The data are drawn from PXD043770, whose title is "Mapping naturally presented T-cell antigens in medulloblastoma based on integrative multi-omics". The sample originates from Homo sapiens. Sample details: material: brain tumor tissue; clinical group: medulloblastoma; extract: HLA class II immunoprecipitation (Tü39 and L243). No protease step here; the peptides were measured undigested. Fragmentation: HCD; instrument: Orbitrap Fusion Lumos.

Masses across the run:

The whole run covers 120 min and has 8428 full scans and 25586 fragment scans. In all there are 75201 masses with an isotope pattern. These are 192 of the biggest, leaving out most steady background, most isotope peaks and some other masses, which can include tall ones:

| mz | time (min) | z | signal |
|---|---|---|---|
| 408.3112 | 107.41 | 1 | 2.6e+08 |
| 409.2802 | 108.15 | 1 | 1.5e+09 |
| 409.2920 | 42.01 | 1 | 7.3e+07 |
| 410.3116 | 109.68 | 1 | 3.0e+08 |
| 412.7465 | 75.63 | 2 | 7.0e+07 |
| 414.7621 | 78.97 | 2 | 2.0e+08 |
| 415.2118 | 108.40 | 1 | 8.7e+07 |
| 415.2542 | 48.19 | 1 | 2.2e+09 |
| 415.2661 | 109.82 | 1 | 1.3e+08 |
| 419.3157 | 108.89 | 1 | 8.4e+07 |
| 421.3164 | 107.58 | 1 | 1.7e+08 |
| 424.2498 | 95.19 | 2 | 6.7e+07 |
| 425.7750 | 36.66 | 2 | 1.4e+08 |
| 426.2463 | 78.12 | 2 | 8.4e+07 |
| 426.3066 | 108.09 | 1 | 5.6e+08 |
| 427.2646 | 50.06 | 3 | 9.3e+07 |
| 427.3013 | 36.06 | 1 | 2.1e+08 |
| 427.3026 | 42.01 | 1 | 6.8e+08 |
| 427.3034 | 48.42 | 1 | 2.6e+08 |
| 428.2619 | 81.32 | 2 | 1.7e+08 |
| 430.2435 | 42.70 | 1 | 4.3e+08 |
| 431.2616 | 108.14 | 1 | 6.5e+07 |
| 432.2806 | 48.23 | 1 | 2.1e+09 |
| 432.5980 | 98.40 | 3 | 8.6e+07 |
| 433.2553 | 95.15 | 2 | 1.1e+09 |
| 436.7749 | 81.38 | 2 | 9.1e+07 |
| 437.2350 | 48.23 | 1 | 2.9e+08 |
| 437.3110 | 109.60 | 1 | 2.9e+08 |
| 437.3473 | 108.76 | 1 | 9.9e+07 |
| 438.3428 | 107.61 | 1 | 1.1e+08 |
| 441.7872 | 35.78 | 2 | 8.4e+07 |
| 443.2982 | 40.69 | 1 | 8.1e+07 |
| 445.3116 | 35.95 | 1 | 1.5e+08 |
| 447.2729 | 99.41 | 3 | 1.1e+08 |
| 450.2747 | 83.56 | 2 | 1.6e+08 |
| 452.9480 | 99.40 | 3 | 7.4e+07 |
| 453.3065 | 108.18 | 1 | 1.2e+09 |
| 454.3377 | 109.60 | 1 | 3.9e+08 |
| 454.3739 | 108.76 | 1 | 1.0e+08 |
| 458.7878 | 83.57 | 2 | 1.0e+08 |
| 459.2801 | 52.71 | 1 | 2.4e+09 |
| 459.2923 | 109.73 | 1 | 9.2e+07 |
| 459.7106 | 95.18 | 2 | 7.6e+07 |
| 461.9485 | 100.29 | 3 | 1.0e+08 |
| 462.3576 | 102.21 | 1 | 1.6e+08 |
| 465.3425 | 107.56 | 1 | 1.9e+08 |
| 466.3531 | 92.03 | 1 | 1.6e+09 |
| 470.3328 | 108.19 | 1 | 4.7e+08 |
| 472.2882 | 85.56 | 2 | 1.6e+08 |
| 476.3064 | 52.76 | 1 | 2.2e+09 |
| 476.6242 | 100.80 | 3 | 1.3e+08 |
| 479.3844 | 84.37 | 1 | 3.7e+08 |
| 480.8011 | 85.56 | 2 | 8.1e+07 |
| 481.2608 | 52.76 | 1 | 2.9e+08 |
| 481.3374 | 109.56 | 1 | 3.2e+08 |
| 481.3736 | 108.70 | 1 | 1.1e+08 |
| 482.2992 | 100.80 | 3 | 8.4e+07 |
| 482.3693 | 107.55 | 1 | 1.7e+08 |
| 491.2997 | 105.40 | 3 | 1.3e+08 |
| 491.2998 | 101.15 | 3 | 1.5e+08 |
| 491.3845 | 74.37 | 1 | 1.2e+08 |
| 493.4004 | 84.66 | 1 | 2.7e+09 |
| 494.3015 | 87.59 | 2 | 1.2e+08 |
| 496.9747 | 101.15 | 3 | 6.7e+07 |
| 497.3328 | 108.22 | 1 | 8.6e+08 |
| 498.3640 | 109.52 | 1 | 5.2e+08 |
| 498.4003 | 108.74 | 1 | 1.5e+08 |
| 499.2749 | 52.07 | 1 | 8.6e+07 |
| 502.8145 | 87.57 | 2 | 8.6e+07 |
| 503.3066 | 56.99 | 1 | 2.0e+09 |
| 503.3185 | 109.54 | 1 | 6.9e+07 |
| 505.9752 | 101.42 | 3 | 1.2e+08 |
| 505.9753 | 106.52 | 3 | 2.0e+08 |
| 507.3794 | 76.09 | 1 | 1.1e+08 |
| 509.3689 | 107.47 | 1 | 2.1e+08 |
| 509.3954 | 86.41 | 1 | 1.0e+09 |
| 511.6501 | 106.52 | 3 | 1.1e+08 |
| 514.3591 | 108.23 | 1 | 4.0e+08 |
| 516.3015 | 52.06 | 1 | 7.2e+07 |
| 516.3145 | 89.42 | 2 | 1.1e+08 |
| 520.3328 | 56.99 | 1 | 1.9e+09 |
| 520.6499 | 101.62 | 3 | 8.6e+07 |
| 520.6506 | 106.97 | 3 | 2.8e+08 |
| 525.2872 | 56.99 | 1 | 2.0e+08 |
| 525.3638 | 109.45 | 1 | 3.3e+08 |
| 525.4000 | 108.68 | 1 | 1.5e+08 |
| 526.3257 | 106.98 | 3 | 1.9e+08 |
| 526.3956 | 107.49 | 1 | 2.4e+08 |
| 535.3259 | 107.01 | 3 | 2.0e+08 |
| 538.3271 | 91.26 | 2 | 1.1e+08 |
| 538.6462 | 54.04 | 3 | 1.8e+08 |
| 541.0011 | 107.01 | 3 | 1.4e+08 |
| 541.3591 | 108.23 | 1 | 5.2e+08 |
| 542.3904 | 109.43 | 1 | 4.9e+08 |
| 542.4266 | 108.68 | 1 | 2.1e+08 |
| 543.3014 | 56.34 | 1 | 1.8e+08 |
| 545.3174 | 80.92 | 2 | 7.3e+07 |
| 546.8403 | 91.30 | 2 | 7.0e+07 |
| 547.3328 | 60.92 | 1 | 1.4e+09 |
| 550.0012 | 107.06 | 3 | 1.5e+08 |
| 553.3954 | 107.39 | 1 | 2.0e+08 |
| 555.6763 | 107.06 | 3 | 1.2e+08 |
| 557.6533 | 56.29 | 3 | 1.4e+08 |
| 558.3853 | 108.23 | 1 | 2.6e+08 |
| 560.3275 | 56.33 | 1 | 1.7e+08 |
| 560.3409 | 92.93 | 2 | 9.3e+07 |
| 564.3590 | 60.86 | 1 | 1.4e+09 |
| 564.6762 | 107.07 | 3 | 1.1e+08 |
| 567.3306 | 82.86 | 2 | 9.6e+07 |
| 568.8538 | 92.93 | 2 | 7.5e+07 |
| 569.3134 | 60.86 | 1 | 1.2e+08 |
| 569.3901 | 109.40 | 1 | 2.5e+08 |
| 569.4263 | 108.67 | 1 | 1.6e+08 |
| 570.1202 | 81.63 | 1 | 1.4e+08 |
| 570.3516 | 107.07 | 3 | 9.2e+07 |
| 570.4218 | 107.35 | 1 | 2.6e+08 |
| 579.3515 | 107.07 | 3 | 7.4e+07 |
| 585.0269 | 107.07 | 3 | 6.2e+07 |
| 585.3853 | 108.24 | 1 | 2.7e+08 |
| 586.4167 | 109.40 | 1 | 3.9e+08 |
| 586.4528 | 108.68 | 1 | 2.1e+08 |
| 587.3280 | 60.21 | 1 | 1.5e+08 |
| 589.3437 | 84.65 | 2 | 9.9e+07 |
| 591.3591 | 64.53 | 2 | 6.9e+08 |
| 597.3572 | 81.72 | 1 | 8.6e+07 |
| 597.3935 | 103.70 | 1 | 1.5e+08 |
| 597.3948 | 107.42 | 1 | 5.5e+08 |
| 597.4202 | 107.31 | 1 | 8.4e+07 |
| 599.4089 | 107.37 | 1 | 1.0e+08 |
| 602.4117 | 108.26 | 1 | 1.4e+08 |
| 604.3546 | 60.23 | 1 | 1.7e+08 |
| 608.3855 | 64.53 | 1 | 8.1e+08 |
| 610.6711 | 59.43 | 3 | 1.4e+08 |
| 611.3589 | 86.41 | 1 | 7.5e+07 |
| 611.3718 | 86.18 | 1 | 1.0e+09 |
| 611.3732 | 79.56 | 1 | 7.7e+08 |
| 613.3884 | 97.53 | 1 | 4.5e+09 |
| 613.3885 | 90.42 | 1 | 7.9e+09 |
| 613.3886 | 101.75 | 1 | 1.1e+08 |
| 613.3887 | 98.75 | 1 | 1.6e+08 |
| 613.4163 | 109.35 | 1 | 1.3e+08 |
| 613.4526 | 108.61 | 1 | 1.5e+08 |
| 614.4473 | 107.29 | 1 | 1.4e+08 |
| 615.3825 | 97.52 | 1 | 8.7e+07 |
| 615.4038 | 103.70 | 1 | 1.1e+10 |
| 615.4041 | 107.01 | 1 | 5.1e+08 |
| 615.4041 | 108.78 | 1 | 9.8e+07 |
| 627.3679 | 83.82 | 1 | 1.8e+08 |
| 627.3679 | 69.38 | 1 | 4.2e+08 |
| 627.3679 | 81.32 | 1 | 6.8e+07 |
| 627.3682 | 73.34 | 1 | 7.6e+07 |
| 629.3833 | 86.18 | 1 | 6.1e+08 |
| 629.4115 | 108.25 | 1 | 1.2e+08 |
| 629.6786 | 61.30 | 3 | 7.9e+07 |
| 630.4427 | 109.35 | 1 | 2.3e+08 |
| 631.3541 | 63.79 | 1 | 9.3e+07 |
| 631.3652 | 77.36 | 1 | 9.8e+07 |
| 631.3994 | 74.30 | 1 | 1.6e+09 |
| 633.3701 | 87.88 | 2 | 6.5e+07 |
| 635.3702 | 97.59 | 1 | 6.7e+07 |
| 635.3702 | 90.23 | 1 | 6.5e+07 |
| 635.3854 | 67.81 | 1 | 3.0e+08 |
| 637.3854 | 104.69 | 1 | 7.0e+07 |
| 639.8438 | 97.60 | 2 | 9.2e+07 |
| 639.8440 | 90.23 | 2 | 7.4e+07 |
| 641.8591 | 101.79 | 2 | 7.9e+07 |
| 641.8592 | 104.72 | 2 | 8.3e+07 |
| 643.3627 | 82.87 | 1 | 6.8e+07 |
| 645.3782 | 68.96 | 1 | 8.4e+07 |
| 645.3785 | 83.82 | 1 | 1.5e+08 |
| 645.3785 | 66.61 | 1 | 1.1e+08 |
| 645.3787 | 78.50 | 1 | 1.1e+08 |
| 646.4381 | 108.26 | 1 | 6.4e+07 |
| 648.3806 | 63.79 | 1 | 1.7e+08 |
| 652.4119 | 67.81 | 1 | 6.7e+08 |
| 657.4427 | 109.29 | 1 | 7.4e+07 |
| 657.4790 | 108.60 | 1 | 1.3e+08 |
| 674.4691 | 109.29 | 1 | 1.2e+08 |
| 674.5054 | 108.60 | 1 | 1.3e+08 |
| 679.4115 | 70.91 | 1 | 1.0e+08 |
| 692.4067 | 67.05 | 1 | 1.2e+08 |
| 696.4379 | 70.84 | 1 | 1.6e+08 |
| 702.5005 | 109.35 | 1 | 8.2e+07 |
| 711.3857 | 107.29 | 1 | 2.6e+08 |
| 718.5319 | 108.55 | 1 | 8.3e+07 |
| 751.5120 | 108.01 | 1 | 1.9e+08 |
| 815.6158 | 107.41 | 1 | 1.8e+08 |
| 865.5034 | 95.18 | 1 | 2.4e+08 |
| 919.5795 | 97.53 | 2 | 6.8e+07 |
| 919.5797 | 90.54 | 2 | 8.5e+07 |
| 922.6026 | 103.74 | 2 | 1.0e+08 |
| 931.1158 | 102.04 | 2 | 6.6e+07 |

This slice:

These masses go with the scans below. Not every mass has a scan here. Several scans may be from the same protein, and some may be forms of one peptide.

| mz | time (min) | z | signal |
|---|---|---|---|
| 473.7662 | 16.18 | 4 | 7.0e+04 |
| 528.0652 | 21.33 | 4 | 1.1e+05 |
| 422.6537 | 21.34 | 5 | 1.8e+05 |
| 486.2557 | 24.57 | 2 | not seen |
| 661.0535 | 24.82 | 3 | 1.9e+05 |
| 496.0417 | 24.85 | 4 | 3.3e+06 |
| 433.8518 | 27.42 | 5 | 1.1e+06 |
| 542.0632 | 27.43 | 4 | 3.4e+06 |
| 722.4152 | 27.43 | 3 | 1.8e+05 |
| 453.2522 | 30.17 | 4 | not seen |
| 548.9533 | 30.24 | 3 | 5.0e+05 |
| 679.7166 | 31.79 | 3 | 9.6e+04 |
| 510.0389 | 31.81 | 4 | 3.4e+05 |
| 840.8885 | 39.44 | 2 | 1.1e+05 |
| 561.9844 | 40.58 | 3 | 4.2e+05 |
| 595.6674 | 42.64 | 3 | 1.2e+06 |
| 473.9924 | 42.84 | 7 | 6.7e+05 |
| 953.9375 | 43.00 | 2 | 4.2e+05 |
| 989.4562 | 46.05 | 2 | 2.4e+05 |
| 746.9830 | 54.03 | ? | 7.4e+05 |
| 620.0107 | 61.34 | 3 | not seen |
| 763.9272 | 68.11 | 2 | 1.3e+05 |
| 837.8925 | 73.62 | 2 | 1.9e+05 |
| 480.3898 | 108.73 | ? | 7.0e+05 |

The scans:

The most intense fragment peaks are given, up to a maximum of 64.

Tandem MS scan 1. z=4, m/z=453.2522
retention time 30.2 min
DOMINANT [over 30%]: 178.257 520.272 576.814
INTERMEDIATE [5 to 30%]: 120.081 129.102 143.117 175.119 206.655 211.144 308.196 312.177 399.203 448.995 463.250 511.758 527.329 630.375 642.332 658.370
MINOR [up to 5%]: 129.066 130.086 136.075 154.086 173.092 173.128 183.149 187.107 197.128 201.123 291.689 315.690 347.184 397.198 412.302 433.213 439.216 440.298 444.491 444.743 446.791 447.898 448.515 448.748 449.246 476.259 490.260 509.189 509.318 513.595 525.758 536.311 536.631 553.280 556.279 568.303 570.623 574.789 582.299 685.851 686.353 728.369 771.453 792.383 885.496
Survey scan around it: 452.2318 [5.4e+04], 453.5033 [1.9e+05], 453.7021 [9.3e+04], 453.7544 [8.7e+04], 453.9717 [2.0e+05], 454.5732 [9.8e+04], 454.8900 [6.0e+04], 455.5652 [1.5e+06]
Peak assignments: y1 = 175.119; y2 = 312.177; y6++ = 399.203; y7++ = 463.250; y8++ = 520.272; y8+++ = 347.184; y9++ = 576.814; y10++ = 642.332; y11++ = 685.851; b4 = 440.298; b5 = 527.329; b6 = 658.370; b7 = 771.453; b8 = 885.496; y8-NH3++ = 511.758; y9-NH3++ = 568.303; b5-H2O = 509.318; a4 = 412.302; a6 = 630.375; precursor-H2O++++ = 448.748; precursor-NH3++++ = 448.995; internal-IS-CO = 173.128; internal-IS = 201.123; precursor-NH3++++ isotope = 449.246; y11++ isotope = 686.353
Candidate: LRGISMLNKAREEHR
Est. probability: 99%
Protein: Inter-alpha-trypsin inhibitor heavy chain H3 (ITIH3, Q06033)

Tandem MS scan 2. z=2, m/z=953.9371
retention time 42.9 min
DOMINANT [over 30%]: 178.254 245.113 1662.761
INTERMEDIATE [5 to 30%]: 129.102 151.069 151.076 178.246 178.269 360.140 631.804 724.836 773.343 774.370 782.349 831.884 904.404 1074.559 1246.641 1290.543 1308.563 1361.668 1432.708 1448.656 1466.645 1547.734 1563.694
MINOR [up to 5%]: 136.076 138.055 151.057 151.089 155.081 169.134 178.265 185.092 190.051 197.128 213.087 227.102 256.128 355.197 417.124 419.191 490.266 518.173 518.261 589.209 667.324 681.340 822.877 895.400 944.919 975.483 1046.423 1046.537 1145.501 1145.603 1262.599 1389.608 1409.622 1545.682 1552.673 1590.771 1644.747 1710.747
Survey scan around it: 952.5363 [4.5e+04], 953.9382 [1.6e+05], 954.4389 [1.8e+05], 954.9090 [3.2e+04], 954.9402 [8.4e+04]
Peak assignments: y2 = 245.113; y3 = 360.140; y12 = 1290.543; y13 = 1389.608; y14 = 1552.673; y16 = 1710.747; y17++ = 904.404; b2 = 197.128; b4 = 355.197; b5 = 518.261; b10 = 1074.559; b11 = 1145.603; b12 = 1246.641; b13 = 1361.668; b13++ = 681.340; b14 = 1432.708; b15 = 1547.734; b15++ = 774.370; b16 = 1662.761; b16++ = 831.884; y2-H2O = 227.102; y17-H2O++ = 895.400; b16-H2O = 1644.747; b16-H2O++ = 822.877; a2 = 169.134; a5 = 490.266; internal-PG = 155.081; internal-DP-CO = 185.092; internal-DP = 213.087; internal-PGT = 256.128; internal-DADD = 417.124; internal-PGTY = 419.191; Imm-Y = 136.076
Candidate: VPGTYVTRAEATDADDPE
Est. probability: 99%
Protein: Cadherin-15 (CDH15, P55291)

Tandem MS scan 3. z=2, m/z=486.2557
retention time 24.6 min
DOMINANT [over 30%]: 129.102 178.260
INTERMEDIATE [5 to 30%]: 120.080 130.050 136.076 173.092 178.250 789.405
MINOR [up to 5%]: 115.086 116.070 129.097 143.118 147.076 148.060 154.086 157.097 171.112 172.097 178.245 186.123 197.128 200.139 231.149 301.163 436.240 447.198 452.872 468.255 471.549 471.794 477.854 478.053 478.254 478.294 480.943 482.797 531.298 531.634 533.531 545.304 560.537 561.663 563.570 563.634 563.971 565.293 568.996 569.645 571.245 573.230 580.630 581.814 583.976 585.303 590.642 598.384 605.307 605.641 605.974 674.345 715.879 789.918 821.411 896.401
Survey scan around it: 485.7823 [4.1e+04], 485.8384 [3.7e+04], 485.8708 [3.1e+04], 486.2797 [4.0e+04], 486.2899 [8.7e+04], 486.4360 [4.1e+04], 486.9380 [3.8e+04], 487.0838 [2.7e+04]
Peak assignments: no ion series assigned
Candidate: no peptide assigned

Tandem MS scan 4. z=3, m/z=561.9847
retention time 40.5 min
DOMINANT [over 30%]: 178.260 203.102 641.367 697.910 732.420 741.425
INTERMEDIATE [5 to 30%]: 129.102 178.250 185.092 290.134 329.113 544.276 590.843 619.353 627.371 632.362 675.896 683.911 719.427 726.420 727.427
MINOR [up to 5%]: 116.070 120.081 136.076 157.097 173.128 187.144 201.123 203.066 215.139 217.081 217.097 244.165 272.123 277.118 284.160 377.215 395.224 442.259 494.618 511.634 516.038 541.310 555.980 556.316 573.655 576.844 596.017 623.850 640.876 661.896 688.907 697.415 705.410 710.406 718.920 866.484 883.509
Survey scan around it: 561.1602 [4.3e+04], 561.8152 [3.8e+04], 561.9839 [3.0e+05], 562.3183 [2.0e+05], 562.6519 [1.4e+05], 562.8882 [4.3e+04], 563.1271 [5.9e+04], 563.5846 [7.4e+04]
Peak assignments: y2 = 203.102; y3 = 290.134; b2 = 215.139; b7 = 883.509; b7++ = 442.259; b9++ = 541.310; b10++ = 590.843; b11++ = 641.367; b12++ = 697.910; b13++ = 741.425; y2-H2O = 185.092; y3-H2O = 272.123; b7-NH3 = 866.484; b11-H2O++ = 632.362; b12-H2O++ = 688.907; b13-H2O++ = 732.420; a2 = 187.144; precursor-H2O+++ = 555.980; internal-TV-CO = 173.128; internal-TV = 201.123; precursor-H2O+++ isotope = 556.316
Candidate: TLQRRVEPTVTISPS
Est. probability: 99%
Protein: HLA class II histocompatibility antigen, DQ beta 1 chain (HLA-DQB1, P01920)

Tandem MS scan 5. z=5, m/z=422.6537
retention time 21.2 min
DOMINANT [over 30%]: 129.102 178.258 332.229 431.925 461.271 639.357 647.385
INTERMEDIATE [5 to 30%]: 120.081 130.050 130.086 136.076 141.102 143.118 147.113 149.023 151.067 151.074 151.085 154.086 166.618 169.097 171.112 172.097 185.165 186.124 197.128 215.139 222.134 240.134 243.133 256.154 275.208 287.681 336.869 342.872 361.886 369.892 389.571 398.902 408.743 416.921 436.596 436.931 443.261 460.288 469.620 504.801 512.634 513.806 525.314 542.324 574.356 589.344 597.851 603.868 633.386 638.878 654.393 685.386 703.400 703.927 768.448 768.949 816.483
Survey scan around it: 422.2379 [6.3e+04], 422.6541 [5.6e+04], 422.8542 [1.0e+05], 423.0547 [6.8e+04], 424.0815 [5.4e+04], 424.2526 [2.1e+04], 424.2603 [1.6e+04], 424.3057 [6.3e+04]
Peak assignments: y1 = 147.113; y2 = 275.208; y3 = 332.229; y3++ = 166.618; y4 = 461.271; y5 = 574.356; y5++ = 287.681; y6 = 703.400; y7 = 816.483; y7++ = 408.743; y10++ = 542.324; y10+++ = 361.886; b9++ = 513.806; b9+++ = 342.872; b11++ = 597.851; b11+++ = 398.902; b12++ = 647.385; b12+++ = 431.925; b13++ = 703.927; b13+++ = 469.620; b14++ = 768.448; b14+++ = 512.634; y1-H2O = 129.102; y1-NH3 = 130.086; y4-H2O = 443.261; y4-H2O++ = 222.134; y6-H2O = 685.386; b9-H2O++ = 504.801; internal-PA-CO = 141.102; internal-AV-CO = 143.118; internal-PA = 169.097; internal-AV = 171.112; internal-GK = 186.124; internal-LE-CO = 215.139; internal-LE = 243.133; b14++ isotope = 768.949
Candidate: SPKRATKKEPAVLELEGKK
Est. probability: 99%
Protein: Adenylyl cyclase-associated protein 1 (CAP1, Q01518)

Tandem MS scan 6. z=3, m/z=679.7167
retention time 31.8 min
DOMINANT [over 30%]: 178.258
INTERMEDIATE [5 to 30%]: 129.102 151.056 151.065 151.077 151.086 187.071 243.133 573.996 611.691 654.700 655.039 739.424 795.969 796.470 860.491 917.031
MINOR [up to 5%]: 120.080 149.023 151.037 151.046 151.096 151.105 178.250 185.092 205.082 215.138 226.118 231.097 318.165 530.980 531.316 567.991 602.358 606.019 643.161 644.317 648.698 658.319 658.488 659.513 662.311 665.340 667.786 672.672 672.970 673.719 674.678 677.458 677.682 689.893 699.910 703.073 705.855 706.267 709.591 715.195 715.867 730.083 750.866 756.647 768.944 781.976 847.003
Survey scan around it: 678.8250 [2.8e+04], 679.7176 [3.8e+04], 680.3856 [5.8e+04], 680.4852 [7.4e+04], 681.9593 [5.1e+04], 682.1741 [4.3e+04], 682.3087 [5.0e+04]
Peak assignments: y2 = 205.082; y3 = 318.165; b2 = 185.092; b13++ = 689.893; b14++ = 739.424; b15++ = 795.969; b16++ = 860.491; b17++ = 917.031; y2-H2O = 187.071; b15++ isotope = 796.470
Candidate: SPSPKRATKKEPAVLELEG
Est. probability: 90%
Protein: Adenylyl cyclase-associated protein 1 (CAP1, Q01518)

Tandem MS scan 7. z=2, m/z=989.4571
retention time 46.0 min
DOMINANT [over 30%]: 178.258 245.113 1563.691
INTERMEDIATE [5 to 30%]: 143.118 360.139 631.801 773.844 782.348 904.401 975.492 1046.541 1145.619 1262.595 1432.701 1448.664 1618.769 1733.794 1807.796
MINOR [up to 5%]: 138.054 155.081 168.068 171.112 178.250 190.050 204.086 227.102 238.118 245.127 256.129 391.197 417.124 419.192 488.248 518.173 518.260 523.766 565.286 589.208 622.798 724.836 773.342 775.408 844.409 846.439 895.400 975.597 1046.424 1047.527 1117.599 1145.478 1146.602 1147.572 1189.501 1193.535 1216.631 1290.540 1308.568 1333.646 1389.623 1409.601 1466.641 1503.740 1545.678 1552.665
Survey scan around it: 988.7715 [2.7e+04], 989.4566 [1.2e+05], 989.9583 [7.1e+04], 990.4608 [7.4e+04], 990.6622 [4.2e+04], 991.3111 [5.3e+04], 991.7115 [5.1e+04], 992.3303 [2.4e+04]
Compared with scan 2, the neutral mass is about 71.04 Da heavier. Shared peaks include that scan's y2, y3, y12, y14 and y17++. Moved by the same mass: scan 2's b11 to 1216.631 (b12 here), b13 to 1432.701 (b14 here), b14 to 1503.740 (b15 here), b15 to 1618.769 (b16 here), b16 to 1733.794 (b17 here).
Peak assignments: y2 = 245.113; y3 = 360.139; y11 = 1189.501; y12 = 1290.540; y14 = 1552.665; y17 = 1807.796; y17++ = 904.401; b2 = 171.112; b12 = 1216.631; b14 = 1432.701; b15 = 1503.740; b16 = 1618.769; b17 = 1733.794; y2-H2O = 227.102; y17-H2O++ = 895.400; a2 = 143.118; internal-PGT-H2O = 238.118; internal-PGT = 256.129; internal-DADD = 417.124; internal-PGTY = 419.192; internal-PGTYV = 518.260
Candidate: AVPGTYVTRAEATDADDPE
Est. probability: 99%
Protein: Cadherin-15 (CDH15, P55291)

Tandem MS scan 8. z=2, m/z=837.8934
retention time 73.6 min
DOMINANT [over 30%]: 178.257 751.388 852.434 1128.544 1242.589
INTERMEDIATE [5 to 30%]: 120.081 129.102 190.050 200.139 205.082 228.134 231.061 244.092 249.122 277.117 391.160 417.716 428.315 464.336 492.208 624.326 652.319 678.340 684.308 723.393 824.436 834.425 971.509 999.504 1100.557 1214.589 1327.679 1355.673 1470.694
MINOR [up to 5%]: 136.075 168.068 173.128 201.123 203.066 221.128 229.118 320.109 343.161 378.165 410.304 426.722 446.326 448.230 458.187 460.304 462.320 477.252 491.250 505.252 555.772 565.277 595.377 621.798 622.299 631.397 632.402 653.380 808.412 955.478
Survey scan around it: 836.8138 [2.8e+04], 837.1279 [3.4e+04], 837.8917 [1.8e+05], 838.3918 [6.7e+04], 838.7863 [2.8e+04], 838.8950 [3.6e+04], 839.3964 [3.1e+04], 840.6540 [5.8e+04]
Peak assignments: y2 = 205.082; y3 = 320.109; b4 = 448.230; b5 = 505.252; b6 = 652.319; b7 = 751.388; b8 = 852.434; b8++ = 426.722; b9 = 999.504; b10 = 1128.544; b11 = 1242.589; b11++ = 621.798; b12 = 1355.673; b12++ = 678.340; b13 = 1470.694; b8-H2O = 834.425; b8-H2O++ = 417.716; b9-H2O++ = 491.250; b10-H2O++ = 555.772; a6 = 624.326; a7 = 723.393; a8 = 824.436; a9 = 971.509; a10 = 1100.557; a11 = 1214.589; a12 = 1327.679; internal-VT-CO = 173.128; internal-NI-CO = 200.139; internal-VT = 201.123; internal-DD-CO = 203.066; internal-TF-CO = 221.128; internal-NI = 228.134; internal-ID = 229.118; internal-DD = 231.061; internal-EN = 244.092; internal-TF = 249.122; internal-FE = 277.117; internal-NID = 343.161; internal-TFE = 378.165; internal-FEN = 391.160; internal-NIDD = 458.187; internal-TFEN = 492.208; Imm-F = 120.081; b11++ isotope = 622.299
Candidate: SRGFGFVTFENIDDA
Est. probability: 99%
Protein: Cold-inducible RNA-binding protein (CIRBP, Q14011)

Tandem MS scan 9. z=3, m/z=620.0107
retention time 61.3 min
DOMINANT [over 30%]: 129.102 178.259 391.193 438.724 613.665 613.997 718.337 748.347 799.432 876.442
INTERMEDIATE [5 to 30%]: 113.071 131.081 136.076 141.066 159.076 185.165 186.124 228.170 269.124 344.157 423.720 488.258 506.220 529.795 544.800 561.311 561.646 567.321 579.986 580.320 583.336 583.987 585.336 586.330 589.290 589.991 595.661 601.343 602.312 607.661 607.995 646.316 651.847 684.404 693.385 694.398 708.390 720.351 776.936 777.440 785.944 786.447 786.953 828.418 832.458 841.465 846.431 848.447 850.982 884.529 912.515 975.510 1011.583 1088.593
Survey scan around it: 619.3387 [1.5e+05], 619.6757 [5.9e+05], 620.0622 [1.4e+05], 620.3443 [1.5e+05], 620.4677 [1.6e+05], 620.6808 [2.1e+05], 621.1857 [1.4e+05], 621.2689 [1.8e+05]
Peak assignments: no ion series assigned
Candidate: no reliable match

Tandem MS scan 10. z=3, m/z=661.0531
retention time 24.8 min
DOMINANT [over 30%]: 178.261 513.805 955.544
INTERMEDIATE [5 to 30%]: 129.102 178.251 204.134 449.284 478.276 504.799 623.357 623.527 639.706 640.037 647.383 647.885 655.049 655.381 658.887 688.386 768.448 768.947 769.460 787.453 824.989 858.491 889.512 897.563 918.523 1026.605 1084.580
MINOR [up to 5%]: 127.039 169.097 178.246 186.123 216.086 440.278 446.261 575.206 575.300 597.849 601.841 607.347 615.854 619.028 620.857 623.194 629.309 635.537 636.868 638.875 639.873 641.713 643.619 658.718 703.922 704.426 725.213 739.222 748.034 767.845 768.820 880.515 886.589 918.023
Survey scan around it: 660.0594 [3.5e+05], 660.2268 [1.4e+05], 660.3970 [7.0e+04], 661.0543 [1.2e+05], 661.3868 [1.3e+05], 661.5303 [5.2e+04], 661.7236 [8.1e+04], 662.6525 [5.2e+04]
Relative to scan 5, the neutral mass is about 128.09 Da lighter. Shared peaks include that scan's b9++, b11++, b12++, b13++ and b14++. Moved by the same mass, divided by the ion's charge: that scan's y3 to 204.134 (y2 here), y5 to 446.261 (y4 here), y6 to 575.300 (y5 here), y7 to 688.386 (y6 here), y10++ to 478.276 (y9++ here).
Peak assignments: y2 = 204.134; y4 = 446.261; y5 = 575.300; y6 = 688.386; y7 = 787.453; y8 = 858.491; y9 = 955.544; y9++ = 478.276; y10 = 1084.580; b7 = 769.460; b8 = 897.563; b8++ = 449.284; b9 = 1026.605; b9++ = 513.805; b11++ = 597.849; b12++ = 647.383; b13++ = 703.922; b14++ = 768.448; b15++ = 824.989; b16++ = 889.512; b17++ = 918.023; y1-H2O = 129.102; y2-H2O = 186.123; b6-H2O = 623.357; b8-H2O++ = 440.278; b9-H2O++ = 504.799; b12-NH3++ = 638.875; precursor-H2O+++ = 655.049; precursor-NH3+++ = 655.381; internal-PA = 169.097; b12++ isotope = 647.885; b14++ isotope = 768.947; b17++ isotope = 918.523
Candidate: SPKRATKKEPAVLELEGK
Est. probability: 99%
Protein: Adenylyl cyclase-associated protein 1 (CAP1, Q01518)

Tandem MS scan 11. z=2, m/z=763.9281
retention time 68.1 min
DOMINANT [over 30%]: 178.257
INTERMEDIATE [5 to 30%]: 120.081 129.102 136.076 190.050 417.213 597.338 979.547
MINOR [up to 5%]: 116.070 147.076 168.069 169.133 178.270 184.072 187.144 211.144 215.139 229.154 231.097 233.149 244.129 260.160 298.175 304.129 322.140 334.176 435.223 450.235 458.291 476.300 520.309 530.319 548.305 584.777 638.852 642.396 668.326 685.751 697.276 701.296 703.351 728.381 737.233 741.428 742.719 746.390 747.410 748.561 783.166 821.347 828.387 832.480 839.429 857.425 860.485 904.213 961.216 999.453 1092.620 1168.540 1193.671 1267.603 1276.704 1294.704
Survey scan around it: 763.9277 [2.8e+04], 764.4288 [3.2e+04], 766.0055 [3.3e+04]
Peak assignments: y2 = 233.149; y5 = 530.319; y8 = 832.480; y9 = 979.547; y10 = 1092.620; b3 = 334.176; b4 = 435.223; b5 = 548.305; b11++ = 597.338; b12 = 1294.704; y2-H2O = 215.139; b4-H2O = 417.213; b12-H2O = 1276.704; b12-H2O++ = 638.852; a5 = 520.309; internal-PVT = 298.175; internal-GYT-H2O = 304.129; internal-GYT = 322.140; internal-FSSK = 450.235; Imm-F = 120.081; Imm-Y = 136.076
Candidate: IGYTLFSSKPVTIT
Est. probability: 99%
Protein: Low affinity immunoglobulin gamma Fc region receptor II-a (FCGR2A, P12318)

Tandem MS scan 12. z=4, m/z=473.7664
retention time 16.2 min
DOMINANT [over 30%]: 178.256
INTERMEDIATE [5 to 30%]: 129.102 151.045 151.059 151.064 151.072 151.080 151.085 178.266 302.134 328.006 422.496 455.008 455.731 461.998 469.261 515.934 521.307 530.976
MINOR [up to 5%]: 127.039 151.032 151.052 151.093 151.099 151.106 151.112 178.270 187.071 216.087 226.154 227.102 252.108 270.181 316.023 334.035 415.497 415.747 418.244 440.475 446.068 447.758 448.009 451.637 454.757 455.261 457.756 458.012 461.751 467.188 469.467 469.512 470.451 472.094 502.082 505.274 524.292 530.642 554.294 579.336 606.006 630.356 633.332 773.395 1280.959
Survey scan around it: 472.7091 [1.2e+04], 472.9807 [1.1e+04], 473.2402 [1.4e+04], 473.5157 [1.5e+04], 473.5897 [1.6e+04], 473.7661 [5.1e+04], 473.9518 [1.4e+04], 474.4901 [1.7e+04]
Peak assignments: no ion series assigned
Candidate: no peptide assigned

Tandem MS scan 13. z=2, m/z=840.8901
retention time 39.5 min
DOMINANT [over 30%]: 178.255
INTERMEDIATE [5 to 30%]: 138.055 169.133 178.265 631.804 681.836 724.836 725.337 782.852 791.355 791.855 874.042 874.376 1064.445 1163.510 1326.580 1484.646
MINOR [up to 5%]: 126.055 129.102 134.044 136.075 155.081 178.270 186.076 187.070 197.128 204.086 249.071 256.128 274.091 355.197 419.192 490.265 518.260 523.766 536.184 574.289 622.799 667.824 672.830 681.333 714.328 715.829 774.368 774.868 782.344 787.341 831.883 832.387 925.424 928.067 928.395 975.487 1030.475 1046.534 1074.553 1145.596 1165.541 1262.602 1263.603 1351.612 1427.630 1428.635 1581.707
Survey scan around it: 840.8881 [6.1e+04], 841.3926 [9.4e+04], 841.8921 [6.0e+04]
Compared with scan 2, the neutral mass is about 226.09 Da lighter. Shared peaks include that scan's b2, b4, b5, b10, b11, b13++ and b15++. Shifted by that mass: scan 2's y3 to 134.044 (y1 here), y12 to 1064.445 (y10 here), y13 to 1163.510 (y11 here), y14 to 1326.580 (y12 here), y16 to 1484.646 (y14 here).
Peak assignments: y1 = 134.044; y2 = 249.071; y5 = 536.184; y10 = 1064.445; y11 = 1163.510; y12 = 1326.580; y13 = 1427.630; y14 = 1484.646; y15 = 1581.707; y15++ = 791.355; b2 = 197.128; b4 = 355.197; b5 = 518.260; b10 = 1074.553; b11 = 1145.596; b13++ = 681.333; b15++ = 774.368; y15-H2O++ = 782.344; b13-NH3++ = 672.830; a2 = 169.133; a5 = 490.265; precursor-H2O++ = 831.883; internal-PGT = 256.128; internal-PGTY = 419.192; Imm-Y = 136.075; b13++ isotope = 681.836; b15++ isotope = 774.868; y15-H2O++ isotope = 782.852; y15++ isotope = 791.855; precursor-H2O++ isotope = 832.387; y13 isotope = 1428.635
Candidate: VPGTYVTRAEATDADD
Est. probability: 99%
Protein: Cadherin-15 (CDH15, P55291)

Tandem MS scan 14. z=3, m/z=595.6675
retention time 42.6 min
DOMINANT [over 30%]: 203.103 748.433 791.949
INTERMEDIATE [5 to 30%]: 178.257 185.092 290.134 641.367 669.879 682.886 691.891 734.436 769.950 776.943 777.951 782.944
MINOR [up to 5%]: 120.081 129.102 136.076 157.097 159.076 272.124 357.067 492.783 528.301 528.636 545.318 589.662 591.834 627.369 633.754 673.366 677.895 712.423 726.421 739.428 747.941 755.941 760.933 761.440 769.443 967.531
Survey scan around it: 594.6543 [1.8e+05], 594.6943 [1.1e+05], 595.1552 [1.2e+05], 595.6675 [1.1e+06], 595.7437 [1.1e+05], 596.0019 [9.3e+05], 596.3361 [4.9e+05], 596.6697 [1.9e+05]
Relative to scan 4, this peptide measures about 101.05 Da heavier. Shared peaks include that scan's y3. Moved by the same mass, divided by the ion's charge: that scan's b7++ to 492.783 (b8++ here), b9++ to 591.834 (b10++ here), b10++ to 641.367 (b11++ here), b11++ to 691.891 (b12++ here), b12++ to 748.433 (b13++ here).
Peak assignments: y3 = 290.134; y14+++ = 528.301; b2 = 203.103; b8++ = 492.783; b10++ = 591.834; b11++ = 641.367; b12++ = 691.891; b13++ = 748.433; b14++ = 791.949; y3-H2O = 272.124; b2-H2O = 185.092; b6-NH3 = 739.428; b8-NH3 = 967.531; b12-H2O++ = 682.886; b14-H2O++ = 782.944; precursor-H2O+++ = 589.662; y14+++ isotope = 528.636
Candidate: TTLQRRVEPTVTISPS
Est. probability: 90%
Protein: HLA class II histocompatibility antigen, DQ beta 1 chain (HLA-DQB1, P01920)

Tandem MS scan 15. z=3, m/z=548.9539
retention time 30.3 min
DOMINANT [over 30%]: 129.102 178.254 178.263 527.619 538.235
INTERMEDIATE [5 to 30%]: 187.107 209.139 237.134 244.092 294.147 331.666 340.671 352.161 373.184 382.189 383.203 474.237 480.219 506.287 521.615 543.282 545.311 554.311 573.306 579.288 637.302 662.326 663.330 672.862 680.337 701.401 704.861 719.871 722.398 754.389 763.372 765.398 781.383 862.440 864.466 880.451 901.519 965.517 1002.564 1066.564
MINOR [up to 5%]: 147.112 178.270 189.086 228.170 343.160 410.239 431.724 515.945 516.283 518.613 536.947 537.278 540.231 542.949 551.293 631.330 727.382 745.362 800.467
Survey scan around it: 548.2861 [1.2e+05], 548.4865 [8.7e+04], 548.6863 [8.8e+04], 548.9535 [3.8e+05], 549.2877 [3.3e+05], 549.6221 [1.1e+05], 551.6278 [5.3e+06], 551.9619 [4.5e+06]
Peak assignments: no ion series assigned
Candidate: unknown

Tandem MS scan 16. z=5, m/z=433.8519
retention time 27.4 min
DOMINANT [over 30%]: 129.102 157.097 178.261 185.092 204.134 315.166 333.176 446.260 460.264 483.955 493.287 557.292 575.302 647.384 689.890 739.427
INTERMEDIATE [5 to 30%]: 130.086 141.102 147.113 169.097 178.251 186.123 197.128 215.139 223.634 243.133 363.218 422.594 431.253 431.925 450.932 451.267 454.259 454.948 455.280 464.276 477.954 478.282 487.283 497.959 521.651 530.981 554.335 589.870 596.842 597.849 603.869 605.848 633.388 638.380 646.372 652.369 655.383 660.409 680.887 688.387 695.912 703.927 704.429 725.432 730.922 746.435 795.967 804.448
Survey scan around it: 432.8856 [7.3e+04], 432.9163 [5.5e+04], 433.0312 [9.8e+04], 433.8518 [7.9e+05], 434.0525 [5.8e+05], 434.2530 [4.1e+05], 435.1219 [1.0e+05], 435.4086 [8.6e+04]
Against scan 6, this peptide measures about 128.09 Da heavier. Shared peaks include that scan's b2, b13++, b14++ and b15++. Moved by the same mass: scan 6's y2 to 333.176 (y3 here), y3 to 446.260 (y4 here).
Peak assignments: y1 = 147.113; y2 = 204.134; y3 = 333.176; y4 = 446.260; y4++ = 223.634; y5 = 575.302; y6 = 688.387; b2 = 185.092; b11++ = 605.848; b13++ = 689.890; b13+++ = 460.264; b14++ = 739.427; b14+++ = 493.287; b15++ = 795.967; b15+++ = 530.981; y1-H2O = 129.102; y1-NH3 = 130.086; y2-H2O = 186.123; y3-H2O = 315.166; y5-H2O = 557.292; b11-H2O++ = 596.842; b13-H2O++ = 680.887; a2 = 157.097; internal-PA-CO = 141.102; internal-PA = 169.097; internal-LE-CO = 215.139; internal-LE = 243.133
Candidate: SPSPKRATKKEPAVLELEGK
Est. probability: 90%
Protein: Adenylyl cyclase-associated protein 1 (CAP1, Q01518)

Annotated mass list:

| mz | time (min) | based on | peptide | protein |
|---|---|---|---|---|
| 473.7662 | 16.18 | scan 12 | unlabelled | - |
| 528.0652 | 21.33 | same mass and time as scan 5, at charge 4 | SPKRATKKEPAVLELEGKK | CAP1 |
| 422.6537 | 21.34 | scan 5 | SPKRATKKEPAVLELEGKK | CAP1 |
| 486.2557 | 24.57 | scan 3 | unlabelled | - |
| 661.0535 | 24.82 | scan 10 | SPKRATKKEPAVLELEGK | CAP1 |
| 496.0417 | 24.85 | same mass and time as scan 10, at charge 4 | SPKRATKKEPAVLELEGK | CAP1 |
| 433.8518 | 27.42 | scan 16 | SPSPKRATKKEPAVLELEGK | CAP1 |
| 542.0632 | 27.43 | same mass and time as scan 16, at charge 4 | SPSPKRATKKEPAVLELEGK | CAP1 |
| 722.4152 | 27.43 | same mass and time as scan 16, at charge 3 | SPSPKRATKKEPAVLELEGK | CAP1 |
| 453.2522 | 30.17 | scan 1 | LRGISMLNKAREEHR | ITIH3 |
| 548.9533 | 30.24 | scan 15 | unlabelled | - |
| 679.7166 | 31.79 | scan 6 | SPSPKRATKKEPAVLELEG | CAP1 |
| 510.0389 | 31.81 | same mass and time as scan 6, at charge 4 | SPSPKRATKKEPAVLELEG | CAP1 |
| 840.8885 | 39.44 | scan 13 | VPGTYVTRAEATDADD | CDH15 |
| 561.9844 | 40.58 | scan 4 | TLQRRVEPTVTISPS | HLA-DQB1 |
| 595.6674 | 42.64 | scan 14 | TTLQRRVEPTVTISPS | HLA-DQB1 |
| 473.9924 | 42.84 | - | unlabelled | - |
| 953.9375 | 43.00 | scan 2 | VPGTYVTRAEATDADDPE | CDH15 |
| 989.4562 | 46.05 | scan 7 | AVPGTYVTRAEATDADDPE | CDH15 |
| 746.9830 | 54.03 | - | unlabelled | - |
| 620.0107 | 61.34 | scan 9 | unlabelled | - |
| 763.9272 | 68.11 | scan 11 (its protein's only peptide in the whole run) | IGYTLFSSKPVTIT | FCGR2A (rests on one peptide) |
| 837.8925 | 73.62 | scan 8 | SRGFGFVTFENIDDA | CIRBP |
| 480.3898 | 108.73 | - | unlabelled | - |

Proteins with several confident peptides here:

- Scans 2, 7 and 13: 3 peptides of Cadherin-15 (CDH15, P55291). These scans cover residues 165-183 of its 814 residues.
- Scans 4 and 14: 2 peptides of HLA class II histocompatibility antigen, DQ beta 1 chain (HLA-DQB1, P01920). These scans cover residues 121-136 of its 261 residues.
- Scans 5, 6, 10 and 16: 4 peptides of Adenylyl cyclase-associated protein 1 (CAP1, Q01518). These scans cover residues 308-328 of its 475 residues.